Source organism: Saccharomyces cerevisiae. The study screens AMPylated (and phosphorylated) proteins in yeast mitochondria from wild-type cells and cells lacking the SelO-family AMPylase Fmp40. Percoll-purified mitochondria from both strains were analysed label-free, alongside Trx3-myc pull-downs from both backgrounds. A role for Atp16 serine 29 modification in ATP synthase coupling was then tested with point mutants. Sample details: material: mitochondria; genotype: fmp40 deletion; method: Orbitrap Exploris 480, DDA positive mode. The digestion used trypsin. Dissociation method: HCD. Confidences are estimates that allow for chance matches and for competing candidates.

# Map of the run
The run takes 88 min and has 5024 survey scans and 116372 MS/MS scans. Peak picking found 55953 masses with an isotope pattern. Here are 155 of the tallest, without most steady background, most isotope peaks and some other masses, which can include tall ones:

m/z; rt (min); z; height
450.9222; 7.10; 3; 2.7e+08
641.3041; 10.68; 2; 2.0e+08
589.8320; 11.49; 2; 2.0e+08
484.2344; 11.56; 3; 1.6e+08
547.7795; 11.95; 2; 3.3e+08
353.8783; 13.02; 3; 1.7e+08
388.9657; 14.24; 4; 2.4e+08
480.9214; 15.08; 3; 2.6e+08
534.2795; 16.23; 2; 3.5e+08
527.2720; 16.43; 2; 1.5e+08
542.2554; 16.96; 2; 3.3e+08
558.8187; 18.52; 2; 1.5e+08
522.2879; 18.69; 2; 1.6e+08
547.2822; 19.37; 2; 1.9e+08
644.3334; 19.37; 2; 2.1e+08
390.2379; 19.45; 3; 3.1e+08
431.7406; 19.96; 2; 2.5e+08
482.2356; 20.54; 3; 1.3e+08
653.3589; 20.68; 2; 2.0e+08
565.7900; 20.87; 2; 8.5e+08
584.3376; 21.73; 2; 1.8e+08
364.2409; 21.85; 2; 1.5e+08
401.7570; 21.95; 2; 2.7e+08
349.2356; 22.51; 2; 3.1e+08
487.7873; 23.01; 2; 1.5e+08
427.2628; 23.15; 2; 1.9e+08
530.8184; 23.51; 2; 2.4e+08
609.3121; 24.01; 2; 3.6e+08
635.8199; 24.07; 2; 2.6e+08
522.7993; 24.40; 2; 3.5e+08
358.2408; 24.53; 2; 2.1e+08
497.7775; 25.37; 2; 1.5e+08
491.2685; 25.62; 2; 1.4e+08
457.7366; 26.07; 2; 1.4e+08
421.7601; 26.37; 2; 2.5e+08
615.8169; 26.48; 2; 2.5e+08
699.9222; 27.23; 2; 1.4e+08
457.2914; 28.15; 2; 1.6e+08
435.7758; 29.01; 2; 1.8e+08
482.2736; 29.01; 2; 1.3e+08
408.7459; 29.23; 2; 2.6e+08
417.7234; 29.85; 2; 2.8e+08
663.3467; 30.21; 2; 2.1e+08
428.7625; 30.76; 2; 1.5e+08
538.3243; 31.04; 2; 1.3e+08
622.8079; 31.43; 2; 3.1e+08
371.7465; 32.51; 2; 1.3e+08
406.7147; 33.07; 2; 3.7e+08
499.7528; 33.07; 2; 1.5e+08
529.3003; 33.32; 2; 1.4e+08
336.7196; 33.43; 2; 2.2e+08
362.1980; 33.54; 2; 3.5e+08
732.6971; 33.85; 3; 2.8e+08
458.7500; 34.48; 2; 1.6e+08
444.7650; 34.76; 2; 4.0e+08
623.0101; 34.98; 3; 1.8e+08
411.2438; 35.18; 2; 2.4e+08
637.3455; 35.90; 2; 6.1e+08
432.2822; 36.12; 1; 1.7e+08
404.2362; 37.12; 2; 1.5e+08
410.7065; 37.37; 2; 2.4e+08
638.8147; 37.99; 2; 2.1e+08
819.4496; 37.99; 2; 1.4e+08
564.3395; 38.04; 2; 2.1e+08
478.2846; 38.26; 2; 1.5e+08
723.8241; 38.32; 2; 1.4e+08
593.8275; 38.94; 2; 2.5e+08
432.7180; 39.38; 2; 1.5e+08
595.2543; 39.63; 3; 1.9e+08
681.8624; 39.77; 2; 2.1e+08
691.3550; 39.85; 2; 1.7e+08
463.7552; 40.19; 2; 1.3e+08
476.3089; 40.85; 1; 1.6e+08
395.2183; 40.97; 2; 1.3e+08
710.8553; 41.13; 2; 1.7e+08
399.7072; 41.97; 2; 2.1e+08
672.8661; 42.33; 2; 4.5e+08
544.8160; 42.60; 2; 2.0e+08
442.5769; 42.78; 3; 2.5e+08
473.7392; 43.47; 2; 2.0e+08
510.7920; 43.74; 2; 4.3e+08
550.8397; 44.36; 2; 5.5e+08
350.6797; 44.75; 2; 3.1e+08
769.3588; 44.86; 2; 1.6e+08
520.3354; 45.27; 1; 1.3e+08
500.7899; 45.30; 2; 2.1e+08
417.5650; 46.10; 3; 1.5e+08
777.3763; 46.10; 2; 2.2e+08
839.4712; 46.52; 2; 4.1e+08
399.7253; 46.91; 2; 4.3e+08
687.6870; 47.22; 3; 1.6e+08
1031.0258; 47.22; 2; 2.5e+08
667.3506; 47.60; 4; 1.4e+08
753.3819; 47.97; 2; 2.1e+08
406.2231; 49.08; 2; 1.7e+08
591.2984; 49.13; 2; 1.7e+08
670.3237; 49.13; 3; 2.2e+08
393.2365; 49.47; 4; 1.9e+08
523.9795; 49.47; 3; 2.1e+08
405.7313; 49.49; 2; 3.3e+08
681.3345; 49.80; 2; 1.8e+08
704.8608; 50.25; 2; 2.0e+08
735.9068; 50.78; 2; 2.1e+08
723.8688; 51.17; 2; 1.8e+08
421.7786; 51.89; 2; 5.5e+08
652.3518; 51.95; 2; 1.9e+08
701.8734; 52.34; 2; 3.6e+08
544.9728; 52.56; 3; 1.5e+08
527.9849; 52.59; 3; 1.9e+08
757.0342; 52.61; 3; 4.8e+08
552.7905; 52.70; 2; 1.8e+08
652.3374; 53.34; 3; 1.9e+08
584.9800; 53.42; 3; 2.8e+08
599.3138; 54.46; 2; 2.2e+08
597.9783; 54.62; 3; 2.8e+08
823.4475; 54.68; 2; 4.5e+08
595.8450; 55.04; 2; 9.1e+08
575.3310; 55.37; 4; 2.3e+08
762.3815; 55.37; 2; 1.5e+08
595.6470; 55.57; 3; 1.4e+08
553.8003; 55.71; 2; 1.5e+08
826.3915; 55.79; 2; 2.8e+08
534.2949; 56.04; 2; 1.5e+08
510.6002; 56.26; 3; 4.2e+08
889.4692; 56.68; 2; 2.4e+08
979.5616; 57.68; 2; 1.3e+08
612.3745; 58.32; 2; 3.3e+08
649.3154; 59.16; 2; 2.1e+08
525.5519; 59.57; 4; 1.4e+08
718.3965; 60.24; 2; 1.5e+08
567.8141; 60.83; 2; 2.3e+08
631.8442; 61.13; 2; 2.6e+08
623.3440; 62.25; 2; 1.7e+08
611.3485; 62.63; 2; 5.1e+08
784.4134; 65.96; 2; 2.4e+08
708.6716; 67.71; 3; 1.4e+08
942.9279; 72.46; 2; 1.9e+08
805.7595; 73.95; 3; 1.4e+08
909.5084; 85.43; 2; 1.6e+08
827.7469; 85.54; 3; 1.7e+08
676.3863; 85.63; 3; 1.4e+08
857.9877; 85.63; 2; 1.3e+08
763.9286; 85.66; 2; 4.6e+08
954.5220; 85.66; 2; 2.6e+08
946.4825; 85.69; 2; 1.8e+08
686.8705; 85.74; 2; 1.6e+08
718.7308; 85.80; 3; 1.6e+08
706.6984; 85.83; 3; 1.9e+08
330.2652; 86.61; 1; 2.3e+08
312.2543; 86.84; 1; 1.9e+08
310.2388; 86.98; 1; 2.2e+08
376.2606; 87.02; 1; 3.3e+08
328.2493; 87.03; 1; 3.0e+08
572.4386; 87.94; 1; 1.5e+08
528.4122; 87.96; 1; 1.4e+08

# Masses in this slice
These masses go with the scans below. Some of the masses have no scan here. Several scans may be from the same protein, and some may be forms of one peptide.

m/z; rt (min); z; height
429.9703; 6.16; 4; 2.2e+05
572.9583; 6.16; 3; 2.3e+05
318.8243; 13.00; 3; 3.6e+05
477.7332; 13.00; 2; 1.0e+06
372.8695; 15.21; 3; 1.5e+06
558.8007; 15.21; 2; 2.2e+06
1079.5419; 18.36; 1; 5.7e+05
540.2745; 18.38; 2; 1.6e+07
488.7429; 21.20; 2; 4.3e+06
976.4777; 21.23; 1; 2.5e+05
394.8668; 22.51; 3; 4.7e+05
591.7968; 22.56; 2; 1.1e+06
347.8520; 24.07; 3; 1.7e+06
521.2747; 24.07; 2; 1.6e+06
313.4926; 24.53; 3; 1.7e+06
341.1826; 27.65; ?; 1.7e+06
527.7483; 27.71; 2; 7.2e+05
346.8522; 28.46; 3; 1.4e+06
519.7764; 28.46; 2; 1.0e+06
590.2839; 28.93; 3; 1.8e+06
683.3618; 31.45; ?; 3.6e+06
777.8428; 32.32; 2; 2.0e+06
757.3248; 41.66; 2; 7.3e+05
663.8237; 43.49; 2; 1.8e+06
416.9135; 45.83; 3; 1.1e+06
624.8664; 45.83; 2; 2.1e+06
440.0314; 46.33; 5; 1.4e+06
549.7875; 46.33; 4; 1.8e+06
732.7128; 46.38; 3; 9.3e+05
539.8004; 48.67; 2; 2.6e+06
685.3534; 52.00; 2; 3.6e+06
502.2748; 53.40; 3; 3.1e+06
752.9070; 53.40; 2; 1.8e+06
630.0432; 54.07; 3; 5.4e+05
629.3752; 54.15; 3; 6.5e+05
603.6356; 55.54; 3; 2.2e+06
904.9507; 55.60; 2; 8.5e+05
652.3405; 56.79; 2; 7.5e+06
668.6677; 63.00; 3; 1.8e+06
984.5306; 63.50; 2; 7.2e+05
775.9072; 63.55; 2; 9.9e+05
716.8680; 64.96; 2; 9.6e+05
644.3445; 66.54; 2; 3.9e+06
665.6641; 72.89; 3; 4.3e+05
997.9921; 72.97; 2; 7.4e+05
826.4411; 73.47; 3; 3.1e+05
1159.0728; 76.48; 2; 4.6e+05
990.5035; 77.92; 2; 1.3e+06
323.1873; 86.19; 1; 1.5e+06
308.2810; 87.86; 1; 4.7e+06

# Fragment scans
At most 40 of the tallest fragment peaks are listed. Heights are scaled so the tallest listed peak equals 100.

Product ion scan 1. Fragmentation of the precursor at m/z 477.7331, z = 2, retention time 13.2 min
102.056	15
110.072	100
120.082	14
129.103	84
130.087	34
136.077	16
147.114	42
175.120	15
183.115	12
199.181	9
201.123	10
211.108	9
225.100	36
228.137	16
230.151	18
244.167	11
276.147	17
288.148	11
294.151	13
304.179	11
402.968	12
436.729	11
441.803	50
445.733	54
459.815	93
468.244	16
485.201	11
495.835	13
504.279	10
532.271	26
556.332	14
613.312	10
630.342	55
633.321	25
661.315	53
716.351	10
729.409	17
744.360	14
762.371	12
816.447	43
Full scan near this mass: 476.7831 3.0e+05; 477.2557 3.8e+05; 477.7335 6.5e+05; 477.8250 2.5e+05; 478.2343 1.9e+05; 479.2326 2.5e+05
Labelled peaks:
| m/z | ion |
|---|---|
| 102.056 | imm E |
| 120.082 | imm F |
| 129.103 | y(1)-H2O |
| 130.087 | y(1)-NH3 |
| 147.114 | y(1) |
| 230.151 | y(2)-CH4SO |
| 294.151 | y(2) |
| 304.179 | b(2) |
| 445.733 | precursor-CH4SO++ |
| 504.279 | a(4) |
| 532.271 | b(4) |
| 633.321 | a(5) |
| 661.315 | b(5) |
Possible identities:
- RFPMEM(+15.99)K, secure, 98%
Source protein: Large ribosomal subunit protein mL40 (MRPL28, P36527)

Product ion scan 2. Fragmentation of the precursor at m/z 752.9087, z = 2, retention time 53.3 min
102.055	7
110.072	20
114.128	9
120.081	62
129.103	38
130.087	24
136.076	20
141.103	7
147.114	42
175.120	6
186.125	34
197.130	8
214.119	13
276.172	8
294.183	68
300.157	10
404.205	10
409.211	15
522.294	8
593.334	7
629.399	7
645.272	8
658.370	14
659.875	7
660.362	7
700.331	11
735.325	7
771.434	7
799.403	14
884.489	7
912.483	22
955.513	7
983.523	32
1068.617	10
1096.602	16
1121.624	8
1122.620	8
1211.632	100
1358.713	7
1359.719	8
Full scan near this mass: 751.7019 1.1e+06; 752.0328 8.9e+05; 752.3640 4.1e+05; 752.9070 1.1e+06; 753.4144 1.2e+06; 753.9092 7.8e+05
Labelled peaks:
| m/z | ion |
|---|---|
| 102.055 | imm E |
| 120.081 | imm F |
| 129.103 | y(1)-H2O |
| 130.087 | y(1)-NH3 |
| 147.114 | y(1) |
| 276.172 | y(2)-H2O |
| 294.183 | y(2) |
| 300.157 | b(3) |
| 409.211 | y(3) |
| 522.294 | y(4) |
| 593.334 | y(5) |
| 659.875 | y(11)++ |
| 700.331 | b(6) |
| 799.403 | b(7) |
| 884.489 | a(8) |
| 912.483 | b(8) |
| 983.523 | b(9) |
| 1068.617 | a(10) |
| 1096.602 | b(10) |
| 1211.632 | b(11) |
| 1358.713 | b(12) |
| 1359.719 | b(12) isotope |
Possible identities:
- GEIERDVIALDFK, secure, 99%
Source protein: Protein FMP52, mitochondrial (FMP52, P40008)

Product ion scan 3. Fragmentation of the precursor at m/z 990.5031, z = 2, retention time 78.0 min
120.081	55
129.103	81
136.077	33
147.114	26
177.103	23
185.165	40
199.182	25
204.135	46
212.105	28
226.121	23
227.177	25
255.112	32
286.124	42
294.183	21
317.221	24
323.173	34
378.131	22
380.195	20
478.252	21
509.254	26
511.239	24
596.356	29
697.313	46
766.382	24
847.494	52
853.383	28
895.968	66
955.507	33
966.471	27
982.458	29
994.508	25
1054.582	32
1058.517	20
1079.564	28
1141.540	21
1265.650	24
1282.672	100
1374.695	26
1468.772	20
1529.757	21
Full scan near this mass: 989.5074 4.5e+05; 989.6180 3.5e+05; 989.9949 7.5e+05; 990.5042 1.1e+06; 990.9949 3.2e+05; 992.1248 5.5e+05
Labelled peaks:
| m/z | ion |
|---|---|
| 120.081 | imm F |
| 129.103 | y(1)-H2O |
| 136.077 | imm Y |
| 147.114 | y(1) |
| 204.135 | y(2) |
| 286.124 | b(3) |
| 317.221 | y(3) |
| 323.173 | internal PPQ |
| 380.195 | internal GPPQ |
| 509.254 | internal PPQW |
| 511.239 | b(5) |
| 697.313 | b(6) |
| 895.968 | y(15)++ |
| 1265.650 | y(11)-NH3 |
| 1282.672 | y(11) |
| 1468.772 | y(12) |
Possible identities:
- MGPPQWPFSTQYELIGK isolated at M+1, probable, 90%
Source protein: Altered inheritance of mitochondria protein 46, mitochondrial (AIM46, P38885)

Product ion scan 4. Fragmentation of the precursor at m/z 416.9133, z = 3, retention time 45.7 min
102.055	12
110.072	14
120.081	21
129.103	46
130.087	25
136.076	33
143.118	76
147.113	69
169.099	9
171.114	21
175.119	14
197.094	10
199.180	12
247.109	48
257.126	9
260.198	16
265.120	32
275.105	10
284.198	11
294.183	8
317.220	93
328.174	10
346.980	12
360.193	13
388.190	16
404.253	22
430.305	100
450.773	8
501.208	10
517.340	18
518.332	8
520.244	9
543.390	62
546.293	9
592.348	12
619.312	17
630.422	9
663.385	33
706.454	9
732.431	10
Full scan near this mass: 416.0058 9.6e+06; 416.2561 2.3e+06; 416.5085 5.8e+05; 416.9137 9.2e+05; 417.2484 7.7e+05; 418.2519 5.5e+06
Labelled peaks:
| m/z | ion |
|---|---|
| 102.055 | imm E |
| 120.081 | imm F |
| 129.103 | y(1)-H2O |
| 130.087 | y(1)-NH3 |
| 147.113 | y(1) |
| 404.253 | y(4) |
| 517.340 | y(5) |
| 520.244 | b(4) |
| 619.312 | b(5) |
| 630.422 | y(6) |
Possible identities:
- KDEFVILGTVK, secure, 99%
Source protein: Altered inheritance of mitochondria protein 46, mitochondrial (AIM46, P38885)

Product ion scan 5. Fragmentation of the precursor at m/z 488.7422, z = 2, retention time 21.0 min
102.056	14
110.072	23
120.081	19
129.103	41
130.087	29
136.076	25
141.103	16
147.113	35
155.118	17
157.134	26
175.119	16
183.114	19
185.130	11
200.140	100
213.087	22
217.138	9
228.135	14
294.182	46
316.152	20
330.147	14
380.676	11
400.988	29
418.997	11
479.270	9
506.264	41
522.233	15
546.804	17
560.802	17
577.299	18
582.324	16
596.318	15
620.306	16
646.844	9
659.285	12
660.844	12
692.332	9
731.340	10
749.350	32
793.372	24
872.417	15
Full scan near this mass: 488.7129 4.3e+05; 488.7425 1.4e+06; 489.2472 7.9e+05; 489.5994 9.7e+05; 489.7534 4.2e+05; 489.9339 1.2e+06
Labelled peaks:
| m/z | ion |
|---|---|
| 102.056 | imm E |
| 120.081 | imm F |
| 129.103 | y(1)-H2O |
| 130.087 | y(1)-NH3 |
| 147.113 | y(1) |
| 200.140 | a(2) |
| 213.087 | internal PD |
| 228.135 | b(2) |
| 294.182 | y(2) |
| 506.264 | y(4) |
| 620.306 | y(5) |
| 731.340 | y(6)-H2O |
| 749.350 | y(6) |
Possible identities:
- NIENPDFK, secure, 99%
Source protein: MIOREX complex component 2 (COQ11, Q05892)

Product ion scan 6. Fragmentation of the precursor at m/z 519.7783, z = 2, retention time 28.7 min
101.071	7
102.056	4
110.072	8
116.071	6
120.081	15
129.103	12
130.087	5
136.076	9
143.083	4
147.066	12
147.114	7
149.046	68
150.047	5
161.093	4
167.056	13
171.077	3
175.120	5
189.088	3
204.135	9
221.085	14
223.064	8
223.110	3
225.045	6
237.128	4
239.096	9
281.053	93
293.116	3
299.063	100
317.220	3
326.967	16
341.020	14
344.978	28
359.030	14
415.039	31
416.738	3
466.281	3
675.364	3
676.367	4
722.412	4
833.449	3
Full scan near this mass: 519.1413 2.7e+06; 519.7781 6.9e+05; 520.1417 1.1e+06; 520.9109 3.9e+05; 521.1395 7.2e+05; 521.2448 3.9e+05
Labelled peaks:
| m/z | ion |
|---|---|
| 101.071 | imm Q |
| 102.056 | imm E |
| 129.103 | y(1)-H2O |
| 130.087 | y(1)-NH3 |
| 136.076 | imm Y |
| 147.114 | y(1) |
| 161.093 | a(2) |
| 171.077 | b(2)-H2O |
| 189.088 | b(2) |
| 204.135 | y(2) |
| 317.220 | y(3) |
| 416.738 | y(7)-H2O++ |
| 722.412 | y(6) |
| 833.449 | y(7)-NH3 |
Possible identities:
- STQYELIGK, probable, 90%
Source protein: Altered inheritance of mitochondria protein 46, mitochondrial (AIM46, P38885)

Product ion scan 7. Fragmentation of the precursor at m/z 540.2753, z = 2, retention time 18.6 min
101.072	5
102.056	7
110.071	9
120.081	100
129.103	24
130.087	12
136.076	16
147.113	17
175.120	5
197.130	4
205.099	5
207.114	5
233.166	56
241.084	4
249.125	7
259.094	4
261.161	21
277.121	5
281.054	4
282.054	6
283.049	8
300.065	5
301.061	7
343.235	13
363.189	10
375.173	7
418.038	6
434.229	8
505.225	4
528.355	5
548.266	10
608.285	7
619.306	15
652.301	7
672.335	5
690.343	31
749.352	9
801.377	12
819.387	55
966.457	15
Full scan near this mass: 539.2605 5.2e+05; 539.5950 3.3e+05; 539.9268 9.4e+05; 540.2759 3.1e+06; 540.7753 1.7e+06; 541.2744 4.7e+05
Labelled peaks:
| m/z | ion |
|---|---|
| 102.056 | imm E |
| 120.081 | imm F |
| 129.103 | y(1)-H2O |
| 130.087 | y(1)-NH3 |
| 147.113 | y(1) |
| 233.166 | a(2) |
| 249.125 | internal FE-CO |
| 261.161 | b(2) |
| 277.121 | internal FE |
| 363.189 | y(3) |
| 434.229 | y(4) |
| 548.266 | y(5) |
| 619.306 | y(6) |
| 672.335 | y(7)-H2O |
| 690.343 | y(7) |
| 801.377 | y(8)-H2O |
| 819.387 | y(8) |
| 966.457 | y(9) |
Possible identities:
- LFEAANASEK, secure, 99%
Source protein: Large ribosomal subunit protein mL40 (MRPL28, P36527)

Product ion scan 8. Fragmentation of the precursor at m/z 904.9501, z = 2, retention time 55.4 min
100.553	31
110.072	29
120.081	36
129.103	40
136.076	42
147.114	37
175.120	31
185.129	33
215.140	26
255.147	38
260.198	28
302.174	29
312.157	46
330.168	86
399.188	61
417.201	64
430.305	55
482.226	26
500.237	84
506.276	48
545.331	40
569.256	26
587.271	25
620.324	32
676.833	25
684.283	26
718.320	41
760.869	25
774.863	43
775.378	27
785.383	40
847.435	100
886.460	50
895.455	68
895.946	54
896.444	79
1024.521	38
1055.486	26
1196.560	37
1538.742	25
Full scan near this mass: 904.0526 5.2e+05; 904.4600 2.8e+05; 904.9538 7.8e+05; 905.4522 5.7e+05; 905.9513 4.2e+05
Labelled peaks:
| m/z | ion |
|---|---|
| 120.081 | imm F |
| 136.076 | imm Y |
| 175.120 | y(1) |
| 255.147 | y(2)-NH3 |
| 506.276 | y(4) |
| 676.833 | y(11)++ |
| 785.383 | b(7) |
| 847.435 | y(14)++ |
| 895.946 | precursor-H2O++ |
| 896.444 | precursor-NH3++ |
| 1024.521 | y(8) |
| 1196.560 | y(10) |
Possible identities:
- DVLERGDEFLEAYPR, secure, 99%
Source protein: Tafazzin (TAZ1, Q06510)

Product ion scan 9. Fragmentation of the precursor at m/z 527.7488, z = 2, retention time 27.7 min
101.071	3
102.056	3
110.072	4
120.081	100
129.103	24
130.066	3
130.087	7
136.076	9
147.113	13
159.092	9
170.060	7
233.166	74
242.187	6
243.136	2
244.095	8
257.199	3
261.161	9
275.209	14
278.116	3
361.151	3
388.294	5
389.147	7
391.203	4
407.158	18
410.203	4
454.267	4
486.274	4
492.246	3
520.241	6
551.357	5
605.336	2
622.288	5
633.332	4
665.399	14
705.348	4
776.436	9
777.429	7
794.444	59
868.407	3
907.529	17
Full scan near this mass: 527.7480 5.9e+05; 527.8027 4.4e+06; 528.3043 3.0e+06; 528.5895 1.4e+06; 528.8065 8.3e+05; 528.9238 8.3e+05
Labelled peaks:
| m/z | ion |
|---|---|
| 101.071 | imm Q |
| 129.103 | y(1)-H2O |
| 130.087 | y(1)-NH3 |
| 136.076 | imm Y |
| 147.113 | y(1) |
| 159.092 | imm W |
| 242.187 | y(2)-H2O |
| 705.348 | y(6) |
| 868.407 | y(7) |
Possible identities:
- WYDDSQIK, probable, 90%
Source protein: Altered inheritance of mitochondria protein 46, mitochondrial (AIM46, P38885)

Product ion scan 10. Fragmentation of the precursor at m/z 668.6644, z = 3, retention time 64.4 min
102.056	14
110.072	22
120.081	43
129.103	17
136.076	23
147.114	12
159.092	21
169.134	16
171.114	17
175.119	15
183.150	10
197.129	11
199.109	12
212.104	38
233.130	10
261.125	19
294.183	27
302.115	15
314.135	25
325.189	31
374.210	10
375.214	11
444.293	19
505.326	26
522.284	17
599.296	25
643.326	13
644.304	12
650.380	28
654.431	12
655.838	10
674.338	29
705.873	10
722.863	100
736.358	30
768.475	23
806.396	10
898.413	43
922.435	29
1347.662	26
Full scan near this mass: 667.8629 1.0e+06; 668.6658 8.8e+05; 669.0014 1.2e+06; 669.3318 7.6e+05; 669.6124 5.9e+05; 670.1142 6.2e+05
Labelled peaks:
| m/z | ion |
|---|---|
| 110.072 | imm H |
| 120.081 | imm F |
| 136.076 | imm Y |
| 159.092 | imm W |
| 169.134 | a(2) |
| 171.114 | internal PT-CO |
| 175.119 | y(1) |
| 197.129 | b(2) |
| 199.109 | internal PT |
| 212.104 | internal PN |
| 314.135 | internal PTD |
| 599.296 | y(4) |
| 674.338 | y(10)++ |
| 722.863 | y(11)++ |
| 736.358 | y(5) |
| 922.435 | y(6) |
| 1347.662 | y(10) |
Possible identities:
- VPTDFPPNTLWHYNFR, probable, 90%
Source protein: Large ribosomal subunit protein mL40 (MRPL28, P36527)

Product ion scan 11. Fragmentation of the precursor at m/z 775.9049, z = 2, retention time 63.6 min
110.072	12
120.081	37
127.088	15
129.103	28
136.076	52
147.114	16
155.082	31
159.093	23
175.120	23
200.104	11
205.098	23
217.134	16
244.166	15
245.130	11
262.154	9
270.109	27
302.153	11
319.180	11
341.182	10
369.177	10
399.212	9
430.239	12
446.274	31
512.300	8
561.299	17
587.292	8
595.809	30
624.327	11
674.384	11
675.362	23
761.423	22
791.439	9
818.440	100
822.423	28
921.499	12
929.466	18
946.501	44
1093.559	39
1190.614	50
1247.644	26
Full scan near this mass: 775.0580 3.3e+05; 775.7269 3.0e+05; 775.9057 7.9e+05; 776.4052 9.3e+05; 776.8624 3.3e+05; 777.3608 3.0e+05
Labelled peaks:
| m/z | ion |
|---|---|
| 120.081 | imm F |
| 127.088 | internal GP-CO |
| 155.082 | internal GP |
| 175.120 | y(1) |
| 205.098 | b(2) |
| 217.134 | internal PF-CO |
| 245.130 | internal PF |
| 302.153 | internal GPF |
| 446.274 | y(4) |
| 561.299 | y(5) |
| 587.292 | b(6)-H2O |
| 595.809 | y(11)++ |
| 624.327 | y(12)++ |
| 674.384 | y(6) |
| 761.423 | y(7) |
| 818.440 | y(8) |
| 929.466 | y(9)-NH3 |
| 946.501 | y(9) |
| 1093.559 | y(10) |
| 1190.614 | y(11) |
| 1247.644 | y(12) |
Possible identities:
- FGVGPFQGSIDASIR, secure, 99%
Source protein: Tafazzin (TAZ1, Q06510)

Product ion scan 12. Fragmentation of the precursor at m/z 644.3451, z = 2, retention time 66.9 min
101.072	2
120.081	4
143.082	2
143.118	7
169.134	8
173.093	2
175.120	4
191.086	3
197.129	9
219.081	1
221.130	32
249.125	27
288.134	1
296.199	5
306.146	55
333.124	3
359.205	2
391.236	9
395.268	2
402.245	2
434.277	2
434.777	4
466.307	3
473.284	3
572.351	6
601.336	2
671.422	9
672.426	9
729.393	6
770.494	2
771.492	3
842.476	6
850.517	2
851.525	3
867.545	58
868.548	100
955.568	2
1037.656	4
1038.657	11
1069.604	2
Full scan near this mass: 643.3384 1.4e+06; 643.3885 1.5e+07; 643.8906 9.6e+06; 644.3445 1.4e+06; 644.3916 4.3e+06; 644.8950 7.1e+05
Labelled peaks:
| m/z | ion |
|---|---|
| 101.072 | imm Q |
| 175.120 | y(1) |
| 191.086 | a(2) |
| 219.081 | b(2) |
| 333.124 | b(3) |
| 359.205 | y(3) |
| 601.336 | y(5) |
| 729.393 | y(6) |
| 842.476 | y(7) |
| 955.568 | y(8) |
| 1069.604 | y(9) |
Possible identities:
- SMNLLQELSPR, probable, 90%
Source protein: Large ribosomal subunit protein mL40 (MRPL28, P36527)
Probable second peptide in the scan: TFGIPVVVAINR [z=2] - b(2) 249.125, b(3) 306.146, y(3) 402.245, y(4) 473.284, y(5) 572.351, y(6) 671.422, y(7) 770.494, y(8) 867.545, y(10) 1037.656

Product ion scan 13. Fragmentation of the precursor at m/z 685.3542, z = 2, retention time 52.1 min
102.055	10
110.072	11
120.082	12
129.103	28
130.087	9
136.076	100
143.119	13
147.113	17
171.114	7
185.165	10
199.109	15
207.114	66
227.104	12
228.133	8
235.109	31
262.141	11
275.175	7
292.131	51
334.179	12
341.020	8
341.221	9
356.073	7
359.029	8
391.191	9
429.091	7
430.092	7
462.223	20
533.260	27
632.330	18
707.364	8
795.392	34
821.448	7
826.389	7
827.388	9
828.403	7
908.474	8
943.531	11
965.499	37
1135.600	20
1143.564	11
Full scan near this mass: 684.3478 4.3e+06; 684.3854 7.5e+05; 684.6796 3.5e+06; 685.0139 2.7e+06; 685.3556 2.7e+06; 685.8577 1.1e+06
Labelled peaks:
| m/z | ion |
|---|---|
| 102.055 | imm E |
| 129.103 | y(1)-H2O |
| 130.087 | y(1)-NH3 |
| 136.076 | imm Y |
| 143.119 | internal GL-CO |
| 147.113 | y(1) |
| 171.114 | internal GL |
| 207.114 | a(2) |
| 235.109 | b(2) |
| 262.141 | y(2) |
| 292.131 | b(3) |
| 334.179 | internal YGL |
| 341.221 | internal GLGI |
| 462.223 | y(4) |
| 533.260 | y(5) |
| 632.330 | y(6) |
| 795.392 | y(7) |
| 908.474 | y(8) |
| 965.499 | y(9) |
| 1135.600 | y(11) |
Possible identities:
- AYGLGIYVAAEDK, secure, 99%
Source protein: Altered inheritance of mitochondria protein 46, mitochondrial (AIM46, P38885)

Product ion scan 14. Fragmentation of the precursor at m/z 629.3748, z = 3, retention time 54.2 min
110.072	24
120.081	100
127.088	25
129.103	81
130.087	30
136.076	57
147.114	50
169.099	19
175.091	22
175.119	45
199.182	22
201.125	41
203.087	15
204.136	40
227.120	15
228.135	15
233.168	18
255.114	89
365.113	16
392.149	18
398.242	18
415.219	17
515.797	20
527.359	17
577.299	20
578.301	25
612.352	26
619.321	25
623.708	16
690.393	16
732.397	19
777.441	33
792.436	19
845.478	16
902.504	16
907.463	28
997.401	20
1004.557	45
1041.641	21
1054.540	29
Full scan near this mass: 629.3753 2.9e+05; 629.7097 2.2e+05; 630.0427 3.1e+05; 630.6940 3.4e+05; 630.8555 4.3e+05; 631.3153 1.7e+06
Labelled peaks:
| m/z | ion |
|---|---|
| 120.081 | imm F |
| 129.103 | y(1)-H2O |
| 130.087 | y(1)-NH3 |
| 147.114 | y(1) |
| 204.136 | y(2) |
| 392.149 | internal DEF |
| 527.359 | y(5) |
| 732.397 | b(6) |
| 845.478 | b(7) |
| 902.504 | b(8) |
| 1041.641 | y(10) |
Possible identities:
- KDEFVILGTVKEPLIGK, probable, 90%
Source protein: Altered inheritance of mitochondria protein 46, mitochondrial (AIM46, P38885)

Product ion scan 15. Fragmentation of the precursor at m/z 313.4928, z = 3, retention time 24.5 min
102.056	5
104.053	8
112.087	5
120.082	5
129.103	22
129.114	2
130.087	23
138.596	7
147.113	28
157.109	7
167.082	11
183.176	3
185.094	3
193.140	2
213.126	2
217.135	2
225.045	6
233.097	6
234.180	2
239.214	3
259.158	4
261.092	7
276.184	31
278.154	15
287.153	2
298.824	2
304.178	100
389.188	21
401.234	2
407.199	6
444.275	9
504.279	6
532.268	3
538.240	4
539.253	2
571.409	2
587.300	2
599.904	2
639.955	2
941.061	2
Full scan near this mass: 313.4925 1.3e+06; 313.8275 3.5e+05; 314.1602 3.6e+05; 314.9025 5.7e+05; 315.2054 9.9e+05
Against scan 1, the neutral mass is about 16.00 Da lighter. The peaks in common include that scan's b(2), b(4) and y(1). Moved by the same mass: scan 1's y(2) to 278.154.
Labelled peaks:
| m/z | ion |
|---|---|
| 102.056 | imm E |
| 104.053 | imm M |
| 112.087 | imm R-NH3 |
| 120.082 | imm F |
| 129.103 | y(1)-H2O |
| 129.114 | a(1) |
| 130.087 | y(1)-NH3 |
| 147.113 | y(1) |
| 233.097 | internal ME-CO |
| 261.092 | internal ME |
| 276.184 | a(2) |
| 278.154 | y(2) |
| 287.153 | b(2)-NH3 |
| 304.178 | b(2) |
| 389.188 | y(3)-H2O |
| 401.234 | b(3) |
| 407.199 | y(3) |
| 504.279 | a(4) |
| 532.268 | b(4) |
| 538.240 | y(4) |
Possible identities:
- RFPMEMK, secure, 99%
Source protein: Large ribosomal subunit protein mL40 (MRPL28, P36527)

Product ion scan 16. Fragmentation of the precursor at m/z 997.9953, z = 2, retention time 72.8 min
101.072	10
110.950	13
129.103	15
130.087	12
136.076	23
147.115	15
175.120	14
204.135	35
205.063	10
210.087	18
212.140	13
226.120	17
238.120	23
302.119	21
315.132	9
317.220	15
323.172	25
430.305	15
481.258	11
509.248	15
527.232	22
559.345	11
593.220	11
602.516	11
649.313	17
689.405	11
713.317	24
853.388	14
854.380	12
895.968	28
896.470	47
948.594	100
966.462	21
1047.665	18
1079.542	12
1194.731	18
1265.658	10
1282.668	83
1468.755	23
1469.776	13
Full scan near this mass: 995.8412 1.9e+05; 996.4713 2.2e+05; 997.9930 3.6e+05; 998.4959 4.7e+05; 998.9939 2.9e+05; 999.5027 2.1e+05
Compared with scan 6, this peptide measures about 956.43 Da heavier. Recurring here: that scan's y(1), y(2) and y(3).
Labelled peaks:
| m/z | ion |
|---|---|
| 101.072 | imm Q |
| 129.103 | y(1)-H2O |
| 130.087 | y(1)-NH3 |
| 136.076 | imm Y |
| 147.115 | y(1) |
| 204.135 | y(2) |
| 205.063 | b(2) |
| 226.120 | internal PQ |
| 238.120 | b(3)-CH4SO |
| 302.119 | b(3) |
| 317.220 | y(3) |
| 323.172 | internal PPQ |
| 430.305 | y(4) |
| 527.232 | b(5) |
| 559.345 | y(5) |
| 649.313 | b(6)-CH4SO |
| 713.317 | b(6) |
| 895.968 | y(15)++ |
| 896.470 | y(15)++ isotope |
| 1265.658 | y(11)-NH3 |
| 1282.668 | y(11) |
| 1468.755 | y(12) |
Possible identities:
- M(+15.99)GPPQWPFSTQYELIGK, secure, 99%
Source protein: Altered inheritance of mitochondria protein 46, mitochondrial (AIM46, P38885)

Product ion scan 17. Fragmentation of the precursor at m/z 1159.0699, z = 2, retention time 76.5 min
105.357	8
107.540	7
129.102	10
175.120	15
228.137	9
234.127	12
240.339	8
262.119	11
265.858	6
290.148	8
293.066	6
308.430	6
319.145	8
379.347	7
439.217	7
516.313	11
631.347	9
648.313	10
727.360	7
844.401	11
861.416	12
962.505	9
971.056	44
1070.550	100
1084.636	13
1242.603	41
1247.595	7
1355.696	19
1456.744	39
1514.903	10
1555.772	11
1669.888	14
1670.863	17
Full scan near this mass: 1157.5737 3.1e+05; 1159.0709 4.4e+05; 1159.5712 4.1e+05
Labelled peaks:
| m/z | ion |
|---|---|
| 175.120 | y(1) |
| 228.137 | internal IN |
| 234.127 | a(2) |
| 262.119 | b(2) |
| 290.148 | y(2) |
| 319.145 | b(3) |
| 516.313 | y(4) |
| 631.347 | y(5) |
| 648.313 | b(6) |
| 844.401 | b(8)-NH3 |
| 861.416 | b(8) |
| 1070.550 | y(9) |
| 1242.603 | y(11) |
| 1247.595 | b(12) |
| 1355.696 | y(12) |
| 1456.744 | y(13) |
| 1555.772 | y(14) |
Possible identities:
- NFGSEINVTIGDPLNDDLIDR, secure, 99%
Source protein: Tafazzin (TAZ1, Q06510)

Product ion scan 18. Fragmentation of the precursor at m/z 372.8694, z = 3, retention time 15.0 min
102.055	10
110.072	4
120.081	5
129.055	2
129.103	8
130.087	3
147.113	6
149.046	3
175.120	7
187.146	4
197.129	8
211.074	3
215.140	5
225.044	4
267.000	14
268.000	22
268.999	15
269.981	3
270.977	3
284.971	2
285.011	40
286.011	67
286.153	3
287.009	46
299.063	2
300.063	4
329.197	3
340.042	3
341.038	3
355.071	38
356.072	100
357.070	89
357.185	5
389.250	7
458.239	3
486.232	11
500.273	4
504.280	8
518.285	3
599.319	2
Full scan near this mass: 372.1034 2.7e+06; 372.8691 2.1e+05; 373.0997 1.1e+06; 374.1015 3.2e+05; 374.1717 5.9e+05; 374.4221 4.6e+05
Labelled peaks:
| m/z | ion |
|---|---|
| 102.055 | imm E |
| 129.103 | y(1)-H2O |
| 130.087 | y(1)-NH3 |
| 147.113 | y(1) |
| 286.153 | b(2) |
| 329.197 | a(3) |
| 357.185 | b(3) |
| 458.239 | a(4) |
| 486.232 | b(4) |
| 500.273 | y(4)-H2O |
| 518.285 | y(4) |
| 599.319 | b(5) |
Possible identities:
- REAEIELEK, probable, 90%
Source protein: MIOREX complex component 2 (COQ11, Q05892)

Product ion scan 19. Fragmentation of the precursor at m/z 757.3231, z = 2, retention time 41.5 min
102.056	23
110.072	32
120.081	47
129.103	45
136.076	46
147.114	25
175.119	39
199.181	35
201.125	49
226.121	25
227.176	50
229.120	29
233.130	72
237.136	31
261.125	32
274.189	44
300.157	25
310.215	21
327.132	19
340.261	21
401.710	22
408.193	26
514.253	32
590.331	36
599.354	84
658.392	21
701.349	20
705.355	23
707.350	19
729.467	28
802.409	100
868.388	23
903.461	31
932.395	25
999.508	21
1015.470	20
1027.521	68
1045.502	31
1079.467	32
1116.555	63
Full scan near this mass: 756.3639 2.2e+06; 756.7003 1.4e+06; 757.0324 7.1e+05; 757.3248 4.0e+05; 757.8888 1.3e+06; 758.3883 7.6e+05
Labelled peaks:
| m/z | ion |
|---|---|
| 102.056 | imm E |
| 120.081 | imm F |
| 129.103 | y(1)-H2O |
| 136.076 | imm Y |
| 147.114 | y(1) |
| 408.193 | y(3) |
| 868.388 | y(7)-CH4SO |
| 932.395 | y(7) |
| 1079.467 | y(8) |
Possible identities:
- SSPYFTYEMM(+15.99)NK, favoured, 80%
- SSPYFTYEM(+15.99)MNK, outside chance, 10%
Positional isomers that this scan does not fully resolve.
Source protein: MIOREX complex component 2 (COQ11, Q05892)

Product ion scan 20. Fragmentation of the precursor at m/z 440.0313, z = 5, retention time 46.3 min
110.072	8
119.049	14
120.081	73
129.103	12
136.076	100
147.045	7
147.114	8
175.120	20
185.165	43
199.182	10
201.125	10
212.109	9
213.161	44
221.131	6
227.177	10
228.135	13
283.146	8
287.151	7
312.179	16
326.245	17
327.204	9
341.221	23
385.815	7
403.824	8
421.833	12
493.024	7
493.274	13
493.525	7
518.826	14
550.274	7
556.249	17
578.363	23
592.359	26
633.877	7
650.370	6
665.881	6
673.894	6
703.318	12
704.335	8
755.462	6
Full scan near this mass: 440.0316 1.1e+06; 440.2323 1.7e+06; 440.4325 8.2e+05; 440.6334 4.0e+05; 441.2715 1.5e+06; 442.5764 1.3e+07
Labelled peaks:
| m/z | ion |
|---|---|
| 110.072 | imm H |
| 120.081 | imm F |
| 136.076 | imm Y |
| 175.120 | y(1) |
| 185.165 | internal IV-CO |
| 199.182 | internal II-CO |
| 212.109 | y(3)-H2O++ |
| 213.161 | internal IV |
| 227.177 | internal II |
| 283.146 | a(2) |
| 312.179 | y(2) |
| 326.245 | internal IIV |
| 556.249 | y(4) |
| 673.894 | b(11)++ |
| 703.318 | y(5) |
Possible identities:
- YFRPIIVRPGFM(+15.99)FDEHR, probable, 90%
Source protein: MIOREX complex component 2 (COQ11, Q05892)

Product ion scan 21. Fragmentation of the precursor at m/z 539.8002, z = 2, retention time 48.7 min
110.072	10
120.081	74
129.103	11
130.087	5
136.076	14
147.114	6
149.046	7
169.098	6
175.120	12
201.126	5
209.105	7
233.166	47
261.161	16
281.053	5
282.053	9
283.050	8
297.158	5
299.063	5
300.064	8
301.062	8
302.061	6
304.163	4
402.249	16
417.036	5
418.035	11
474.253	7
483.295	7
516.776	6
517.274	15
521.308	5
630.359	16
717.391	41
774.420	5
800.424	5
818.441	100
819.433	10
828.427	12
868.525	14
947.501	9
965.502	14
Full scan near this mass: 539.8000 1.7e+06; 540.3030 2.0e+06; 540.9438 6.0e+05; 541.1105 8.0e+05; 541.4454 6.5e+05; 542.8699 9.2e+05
Labelled peaks:
| m/z | ion |
|---|---|
| 120.081 | imm F |
| 175.120 | y(1) |
| 201.126 | internal SL |
| 233.166 | a(2) |
| 261.161 | b(2) |
| 402.249 | y(3) |
| 474.253 | y(8)-H2O++ |
| 517.274 | y(4) |
| 630.359 | y(5) |
| 717.391 | y(6) |
| 800.424 | y(7)-H2O |
| 818.441 | y(7) |
| 947.501 | y(8)-H2O |
| 965.502 | y(8) |
Possible identities:
- LFTSLDNIR, secure, 99%
Source protein: Tafazzin (TAZ1, Q06510)

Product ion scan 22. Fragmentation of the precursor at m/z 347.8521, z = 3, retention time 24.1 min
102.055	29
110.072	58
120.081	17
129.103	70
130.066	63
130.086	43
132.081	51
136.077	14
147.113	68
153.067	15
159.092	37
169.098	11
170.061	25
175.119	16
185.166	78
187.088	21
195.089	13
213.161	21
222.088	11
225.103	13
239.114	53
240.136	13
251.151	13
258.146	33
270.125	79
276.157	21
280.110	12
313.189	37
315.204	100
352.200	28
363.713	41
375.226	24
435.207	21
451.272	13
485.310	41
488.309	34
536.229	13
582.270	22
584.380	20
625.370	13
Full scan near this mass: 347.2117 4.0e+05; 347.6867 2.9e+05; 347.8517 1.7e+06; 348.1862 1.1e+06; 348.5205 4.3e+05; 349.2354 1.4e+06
Labelled peaks:
| m/z | ion |
|---|---|
| 102.055 | a(1) |
| 110.072 | imm H |
| 129.103 | y(1)-H2O |
| 130.086 | y(1)-NH3 |
| 147.113 | y(1) |
| 159.092 | imm W |
| 258.146 | y(2)-H2O |
| 276.157 | y(2) |
| 313.189 | y(5)++ |
| 352.200 | internal THL |
| 363.713 | y(6)++ |
| 375.226 | y(3) |
| 451.272 | internal THLV |
| 488.309 | y(4) |
| 536.229 | b(4)-H2O |
| 625.370 | y(5) |
Possible identities:
- EWTHLVEK, secure, 99%
Source protein: Tafazzin (TAZ1, Q06510)

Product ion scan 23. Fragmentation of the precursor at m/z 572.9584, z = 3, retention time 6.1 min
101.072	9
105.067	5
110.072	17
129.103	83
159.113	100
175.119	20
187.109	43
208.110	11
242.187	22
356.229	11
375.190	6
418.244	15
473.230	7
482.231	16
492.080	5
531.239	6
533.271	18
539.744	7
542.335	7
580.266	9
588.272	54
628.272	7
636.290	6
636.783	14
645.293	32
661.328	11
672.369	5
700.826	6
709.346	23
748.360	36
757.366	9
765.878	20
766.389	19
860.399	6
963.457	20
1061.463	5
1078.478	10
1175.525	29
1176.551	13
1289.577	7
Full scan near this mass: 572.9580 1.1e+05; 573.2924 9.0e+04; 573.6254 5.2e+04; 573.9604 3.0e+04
Labelled peaks:
| m/z | ion |
|---|---|
| 101.072 | imm Q |
| 159.113 | a(2) |
| 175.119 | y(1) |
| 187.109 | b(2) |
| 242.187 | internal LK |
| 356.229 | internal LKN |
| 418.244 | y(3) |
| 473.230 | y(8)-H2O++ |
| 482.231 | y(8)++ |
| 531.239 | y(9)-NH3++ |
| 533.271 | y(4) |
| 539.744 | y(9)++ |
| 542.335 | b(5) |
| 588.272 | y(10)++ |
| 636.290 | y(11)-H2O++ |
| 636.783 | y(11)-NH3++ |
| 645.293 | y(11)++ |
| 661.328 | y(5) |
| 700.826 | y(12)-NH3++ |
| 709.346 | y(12)++ |
| 748.360 | y(6) |
| 757.366 | y(13)-NH3++ |
| 765.878 | y(13)++ |
| 963.457 | y(8) |
| 1061.463 | y(9)-NH3 |
| 1078.478 | y(9) |
| 1175.525 | y(10) |
| 1289.577 | y(11) |
Possible identities:
- SVLKNPDSQSQDKDR, secure, 99%
Source protein: Altered inheritance of mitochondria protein 46, mitochondrial (AIM46, P38885)

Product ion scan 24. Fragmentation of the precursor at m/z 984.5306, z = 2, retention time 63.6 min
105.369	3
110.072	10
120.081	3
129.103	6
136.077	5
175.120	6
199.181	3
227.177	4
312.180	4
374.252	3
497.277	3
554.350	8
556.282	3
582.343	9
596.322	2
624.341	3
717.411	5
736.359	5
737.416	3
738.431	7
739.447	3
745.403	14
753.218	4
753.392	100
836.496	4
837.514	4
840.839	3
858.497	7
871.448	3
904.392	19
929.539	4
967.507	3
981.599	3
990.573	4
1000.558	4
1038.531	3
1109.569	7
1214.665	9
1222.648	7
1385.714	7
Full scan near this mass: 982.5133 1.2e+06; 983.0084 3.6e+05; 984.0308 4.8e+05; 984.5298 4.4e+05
Labelled peaks:
| m/z | ion |
|---|---|
| 110.072 | imm H |
| 120.081 | imm F |
| 136.077 | imm Y |
| 175.120 | y(1) |
| 199.181 | a(2) |
| 227.177 | b(2) |
| 554.350 | a(5) |
| 582.343 | b(5) |
| 717.411 | a(6) |
| 736.359 | y(7)-NH3 |
| 745.403 | b(6) |
| 753.392 | y(7) |
| 858.497 | b(7) |
| 929.539 | b(8) |
| 1000.558 | b(9) |
| 1038.531 | y(10) |
| 1109.569 | y(11) |
| 1214.665 | b(11) |
| 1222.648 | y(12) |
| 1385.714 | y(13) |
Possible identities:
- LLFAHYLAAVDPPSPEAR isolated at M+1, probable, 90%
Source protein: Altered inheritance of mitochondria protein 46, mitochondrial (AIM46, P38885)

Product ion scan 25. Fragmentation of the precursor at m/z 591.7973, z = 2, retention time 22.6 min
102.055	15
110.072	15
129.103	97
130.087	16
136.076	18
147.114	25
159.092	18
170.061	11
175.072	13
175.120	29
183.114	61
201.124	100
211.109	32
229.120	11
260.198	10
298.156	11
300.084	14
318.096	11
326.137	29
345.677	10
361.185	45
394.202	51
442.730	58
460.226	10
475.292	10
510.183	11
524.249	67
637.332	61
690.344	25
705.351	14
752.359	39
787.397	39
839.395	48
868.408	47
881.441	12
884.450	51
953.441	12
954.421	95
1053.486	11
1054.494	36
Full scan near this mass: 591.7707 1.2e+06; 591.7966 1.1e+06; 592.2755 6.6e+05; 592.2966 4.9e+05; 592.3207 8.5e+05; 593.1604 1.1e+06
Relative to scan 9, the neutral mass is about 128.10 Da heavier. Shared peaks include scan 9's y(1), y(6) and y(7).
Labelled peaks:
| m/z | ion |
|---|---|
| 129.103 | y(1)-H2O |
| 130.087 | y(1)-NH3 |
| 136.076 | imm Y |
| 147.114 | y(1) |
| 159.092 | imm W |
| 260.198 | y(2) |
| 298.156 | b(2)-NH3 |
| 475.292 | y(4) |
| 705.351 | y(6) |
| 868.408 | y(7) |
| 1054.494 | y(8) |
Possible identities:
- KWYDDSQIK, secure, 99%
Source protein: Altered inheritance of mitochondria protein 46, mitochondrial (AIM46, P38885)

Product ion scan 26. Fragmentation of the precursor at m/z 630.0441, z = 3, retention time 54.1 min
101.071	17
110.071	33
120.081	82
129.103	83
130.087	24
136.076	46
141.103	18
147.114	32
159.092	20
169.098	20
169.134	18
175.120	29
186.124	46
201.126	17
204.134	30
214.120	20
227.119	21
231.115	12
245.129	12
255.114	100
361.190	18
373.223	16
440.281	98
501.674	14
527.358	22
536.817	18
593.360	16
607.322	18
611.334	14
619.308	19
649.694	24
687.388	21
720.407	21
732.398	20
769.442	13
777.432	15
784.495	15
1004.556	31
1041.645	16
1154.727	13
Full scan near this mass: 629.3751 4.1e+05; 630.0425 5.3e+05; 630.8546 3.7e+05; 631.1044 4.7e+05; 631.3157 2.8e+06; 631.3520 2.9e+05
Labelled peaks:
| m/z | ion |
|---|---|
| 120.081 | imm F |
| 129.103 | y(1)-H2O |
| 130.087 | y(1)-NH3 |
| 147.114 | y(1) |
| 186.124 | y(2)-H2O |
| 204.134 | y(2) |
| 527.358 | y(5) |
| 619.308 | b(5) |
| 720.407 | b(13)-NH3++ |
| 732.398 | b(6) |
| 784.495 | y(7) |
| 1041.645 | y(10) |
| 1154.727 | y(11) |
Possible identities:
- KDEFVILGTVKEPLIGK isolated at M+2, probable, 90%
Source protein: Altered inheritance of mitochondria protein 46, mitochondrial (AIM46, P38885)

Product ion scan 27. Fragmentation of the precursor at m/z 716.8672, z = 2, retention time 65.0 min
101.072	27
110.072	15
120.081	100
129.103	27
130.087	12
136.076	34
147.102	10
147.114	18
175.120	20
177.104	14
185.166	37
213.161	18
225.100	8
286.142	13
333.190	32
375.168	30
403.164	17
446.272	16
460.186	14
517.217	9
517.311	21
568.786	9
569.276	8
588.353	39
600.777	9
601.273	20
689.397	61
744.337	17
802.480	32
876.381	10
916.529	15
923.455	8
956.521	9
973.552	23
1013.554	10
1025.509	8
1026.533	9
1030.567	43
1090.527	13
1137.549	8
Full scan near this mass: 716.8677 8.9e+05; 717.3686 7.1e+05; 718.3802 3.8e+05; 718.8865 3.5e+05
Labelled peaks:
| m/z | ion |
|---|---|
| 101.072 | imm Q |
| 120.081 | imm F |
| 175.120 | y(1) |
| 333.190 | y(3) |
| 375.168 | a(4) |
| 403.164 | b(4) |
| 446.272 | y(4) |
| 460.186 | b(5) |
| 517.311 | y(5) |
| 588.353 | y(6) |
| 689.397 | y(7) |
| 744.337 | b(8) |
| 802.480 | y(8) |
| 916.529 | y(9) |
| 956.521 | y(10)-NH3 |
| 973.552 | y(10) |
| 1013.554 | y(11)-NH3 |
| 1030.567 | y(11) |
Possible identities:
- (-17.03)-QSGFGGNLTAALGTR, secure, 99%
Source protein: Protein FMP52, mitochondrial (FMP52, P40008)

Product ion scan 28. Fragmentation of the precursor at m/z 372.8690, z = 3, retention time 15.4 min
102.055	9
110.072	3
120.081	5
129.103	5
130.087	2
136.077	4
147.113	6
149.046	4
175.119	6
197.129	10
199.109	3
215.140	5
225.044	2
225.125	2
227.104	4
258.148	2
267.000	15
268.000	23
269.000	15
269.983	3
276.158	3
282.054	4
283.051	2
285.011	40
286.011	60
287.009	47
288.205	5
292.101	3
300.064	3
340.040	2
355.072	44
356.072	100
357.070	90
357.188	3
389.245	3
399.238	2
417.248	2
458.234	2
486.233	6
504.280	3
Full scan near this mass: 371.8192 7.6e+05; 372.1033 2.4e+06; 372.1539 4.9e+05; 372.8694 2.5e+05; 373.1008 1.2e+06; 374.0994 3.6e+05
The same precursor as scan 18 and at about the same time. The peaks in common include scan 18's b(3), b(4) and y(1).
Labelled peaks:
| m/z | ion |
|---|---|
| 102.055 | imm E |
| 129.103 | y(1)-H2O |
| 130.087 | y(1)-NH3 |
| 147.113 | y(1) |
| 258.148 | y(2)-H2O |
| 276.158 | y(2) |
| 357.188 | b(3) |
| 389.245 | y(3) |
| 458.234 | a(4) |
| 486.233 | b(4) |
Possible identities:
- REAEIELEK, probable, 90%
Source protein: MIOREX complex component 2 (COQ11, Q05892)

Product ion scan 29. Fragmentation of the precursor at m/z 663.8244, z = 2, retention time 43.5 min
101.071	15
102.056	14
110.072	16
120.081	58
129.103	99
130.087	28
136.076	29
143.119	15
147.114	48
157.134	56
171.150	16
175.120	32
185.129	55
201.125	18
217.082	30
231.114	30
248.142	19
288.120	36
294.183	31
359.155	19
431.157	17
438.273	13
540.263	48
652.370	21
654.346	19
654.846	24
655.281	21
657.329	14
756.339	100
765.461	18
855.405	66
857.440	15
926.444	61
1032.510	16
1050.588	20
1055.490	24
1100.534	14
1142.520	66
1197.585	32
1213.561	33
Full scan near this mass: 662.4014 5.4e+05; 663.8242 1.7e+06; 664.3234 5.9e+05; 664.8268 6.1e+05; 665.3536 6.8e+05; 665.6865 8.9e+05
Labelled peaks:
| m/z | ion |
|---|---|
| 102.056 | imm E |
| 120.081 | imm F |
| 157.134 | a(2) |
| 175.120 | y(1) |
| 185.129 | b(2) |
| 201.125 | internal VT |
| 217.082 | internal SE |
| 288.120 | internal ASE |
| 359.155 | internal ASEA |
| 540.263 | y(4) |
| 654.346 | b(7)-H2O |
| 756.339 | y(6) |
| 855.405 | y(7) |
| 926.444 | y(8) |
| 1055.490 | y(9) |
| 1142.520 | y(10) |
| 1213.561 | y(11) |
Possible identities:
- IASEAVTDSMFR, secure, 99%
Source protein: Tafazzin (TAZ1, Q06510)

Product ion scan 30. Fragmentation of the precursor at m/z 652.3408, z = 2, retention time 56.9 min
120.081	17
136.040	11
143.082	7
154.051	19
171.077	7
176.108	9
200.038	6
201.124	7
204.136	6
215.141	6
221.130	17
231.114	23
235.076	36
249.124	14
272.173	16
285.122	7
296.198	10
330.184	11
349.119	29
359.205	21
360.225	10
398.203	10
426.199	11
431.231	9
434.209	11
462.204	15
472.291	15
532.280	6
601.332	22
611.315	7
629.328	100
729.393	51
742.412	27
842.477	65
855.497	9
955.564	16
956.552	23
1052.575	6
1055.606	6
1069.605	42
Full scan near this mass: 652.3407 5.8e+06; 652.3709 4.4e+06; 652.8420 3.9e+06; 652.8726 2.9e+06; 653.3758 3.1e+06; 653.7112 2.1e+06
Relative to scan 12, this peptide measures about 15.99 Da heavier. The peaks in common include scan 12's y(3), y(5), y(6), y(7), y(8) and y(9). Moved by the same mass: scan 12's b(2) to 235.076, b(3) to 349.119.
Labelled peaks:
| m/z | ion |
|---|---|
| 171.077 | b(2)-CH4SO |
| 201.124 | internal LS |
| 235.076 | b(2) |
| 272.173 | y(2) |
| 285.122 | b(3)-CH4SO |
| 349.119 | b(3) |
| 359.205 | y(3) |
| 398.203 | b(4)-CH4SO |
| 434.209 | a(4) |
| 462.204 | b(4) |
| 472.291 | y(4) |
| 601.332 | y(5) |
| 729.393 | y(6) |
| 842.477 | y(7) |
| 955.564 | y(8) |
| 1052.575 | y(9)-NH3 |
| 1069.605 | y(9) |
Possible identities:
- SM(+15.99)NLLQELSPR, secure, 99%
Source protein: Large ribosomal subunit protein mL40 (MRPL28, P36527)

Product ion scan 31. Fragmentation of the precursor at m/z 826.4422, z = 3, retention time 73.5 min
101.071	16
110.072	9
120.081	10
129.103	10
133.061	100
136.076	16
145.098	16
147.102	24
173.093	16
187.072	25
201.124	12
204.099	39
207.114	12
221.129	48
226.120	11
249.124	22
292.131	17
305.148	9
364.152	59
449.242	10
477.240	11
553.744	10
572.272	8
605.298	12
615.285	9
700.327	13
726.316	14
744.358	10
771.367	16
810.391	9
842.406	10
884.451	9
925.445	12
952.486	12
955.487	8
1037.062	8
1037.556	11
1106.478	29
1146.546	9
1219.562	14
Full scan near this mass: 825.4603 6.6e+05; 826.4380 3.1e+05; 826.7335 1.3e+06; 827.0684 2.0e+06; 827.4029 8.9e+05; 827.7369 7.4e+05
Labelled peaks:
| m/z | ion |
|---|---|
| 110.072 | imm H |
| 129.103 | y(1)-H2O |
| 136.076 | imm Y |
| 207.114 | a(2) |
| 292.131 | b(3) |
| 1037.062 | y(19)++ |
| 1037.556 | y(19)++ isotope |
Possible identities:
- AYGLGIYVAAEDKHLVSEVLDSK, uncertain, 60%
Source protein: Altered inheritance of mitochondria protein 46, mitochondrial (AIM46, P38885), if the peptide is right
Probable second peptide in the scan: TFDLQSDANNILAQGEKDAAATAN [z=3] - y(1) 133.061, y(2) 204.099, b(2) 249.124, y(3) 305.148, b(3) 364.152, b(10) 1106.478, y(12) 1146.546, b(11) 1219.562

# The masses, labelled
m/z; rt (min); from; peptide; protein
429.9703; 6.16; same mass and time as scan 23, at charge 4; SVLKNPDSQSQDKDR; AIM46
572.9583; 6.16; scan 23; SVLKNPDSQSQDKDR; AIM46
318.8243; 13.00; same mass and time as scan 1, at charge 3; RFPMEM(+15.99)K; MRPL28
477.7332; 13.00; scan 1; RFPMEM(+15.99)K; MRPL28
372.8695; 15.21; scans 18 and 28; REAEIELEK; COQ11
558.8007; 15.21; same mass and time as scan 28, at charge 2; REAEIELEK; COQ11
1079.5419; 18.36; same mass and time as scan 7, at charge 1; LFEAANASEK; MRPL28
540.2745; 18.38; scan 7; LFEAANASEK; MRPL28
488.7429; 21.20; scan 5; NIENPDFK; COQ11
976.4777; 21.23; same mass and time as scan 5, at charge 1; NIENPDFK; COQ11
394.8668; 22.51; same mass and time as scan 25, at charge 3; KWYDDSQIK; AIM46
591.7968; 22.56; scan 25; KWYDDSQIK; AIM46
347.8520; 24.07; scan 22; EWTHLVEK; TAZ1
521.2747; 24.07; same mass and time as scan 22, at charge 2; EWTHLVEK; TAZ1
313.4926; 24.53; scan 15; RFPMEMK; MRPL28
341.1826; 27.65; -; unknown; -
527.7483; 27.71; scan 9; WYDDSQIK; AIM46
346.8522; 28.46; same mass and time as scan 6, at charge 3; STQYELIGK; AIM46
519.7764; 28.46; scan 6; STQYELIGK; AIM46
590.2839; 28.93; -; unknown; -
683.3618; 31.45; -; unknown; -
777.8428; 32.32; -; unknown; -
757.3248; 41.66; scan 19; SSPYFTYEMM(+15.99)NK (site uncertain); COQ11
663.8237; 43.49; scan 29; IASEAVTDSMFR; TAZ1
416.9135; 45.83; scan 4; KDEFVILGTVK; AIM46
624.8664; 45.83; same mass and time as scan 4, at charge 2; KDEFVILGTVK; AIM46
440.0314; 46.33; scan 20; YFRPIIVRPGFM(+15.99)FDEHR; COQ11
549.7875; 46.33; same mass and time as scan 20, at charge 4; YFRPIIVRPGFM(+15.99)FDEHR; COQ11
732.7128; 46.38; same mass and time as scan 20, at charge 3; YFRPIIVRPGFM(+15.99)FDEHR; COQ11
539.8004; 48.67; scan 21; LFTSLDNIR; TAZ1
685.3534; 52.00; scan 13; AYGLGIYVAAEDK; AIM46
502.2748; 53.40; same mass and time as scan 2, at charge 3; GEIERDVIALDFK; FMP52
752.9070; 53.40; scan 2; GEIERDVIALDFK; FMP52
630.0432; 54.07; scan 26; KDEFVILGTVKEPLIGK isolated at M+2; AIM46
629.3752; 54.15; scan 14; KDEFVILGTVKEPLIGK; AIM46
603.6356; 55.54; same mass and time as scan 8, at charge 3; DVLERGDEFLEAYPR; TAZ1
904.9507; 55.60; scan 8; DVLERGDEFLEAYPR; TAZ1
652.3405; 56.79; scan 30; SM(+15.99)NLLQELSPR; MRPL28
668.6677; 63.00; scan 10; VPTDFPPNTLWHYNFR; MRPL28
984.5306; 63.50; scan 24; LLFAHYLAAVDPPSPEAR isolated at M+1; AIM46
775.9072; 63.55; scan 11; FGVGPFQGSIDASIR; TAZ1
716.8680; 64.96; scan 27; (-17.03)-QSGFGGNLTAALGTR; FMP52
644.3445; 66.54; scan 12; SMNLLQELSPR; MRPL28
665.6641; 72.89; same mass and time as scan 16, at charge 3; M(+15.99)GPPQWPFSTQYELIGK; AIM46
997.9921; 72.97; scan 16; M(+15.99)GPPQWPFSTQYELIGK; AIM46
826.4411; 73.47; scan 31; AYGLGIYVAAEDKHLVSEVLDSK (uncertain); AIM46, if the peptide is right
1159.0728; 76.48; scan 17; NFGSEINVTIGDPLNDDLIDR; TAZ1
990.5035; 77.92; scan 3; MGPPQWPFSTQYELIGK isolated at M+1; AIM46
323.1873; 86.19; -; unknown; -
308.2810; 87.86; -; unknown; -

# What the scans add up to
- Scans 1, 7, 10, 12, 15 and 30: 4 peptides of Large ribosomal subunit protein mL40 (MRPL28, P36527). These scans cover residues 101-121 and 124-146 of its 147 residues.
- Scans 2 and 27: 2 peptides of Protein FMP52, mitochondrial (FMP52, P40008). These scans cover residues 130-142 and 161-175 of its 231 residues.
- Scans 3, 4, 6, 9, 13, 14, 16, 23, 24, 25 and 26: 9 peptides of Altered inheritance of mitochondria protein 46, mitochondrial (AIM46, P38885). These scans cover residues 60-68, 88-104, 116-128, 207-221 and 265-299 of its 310 residues. Scan 31 may belong here too.
- Scans 5, 18, 19, 20 and 28: 4 peptides of MIOREX complex component 2 (COQ11, Q05892). These scans cover residues 118-129, 180-188, 192-208 and 259-266 of its 277 residues.
- Scans 8, 11, 17, 21, 22 and 29: 6 peptides of Tafazzin (TAZ1, Q06510). These scans cover residues 5-19, 94-102, 132-146, 234-245, 251-271 and 275-282 of its 381 residues.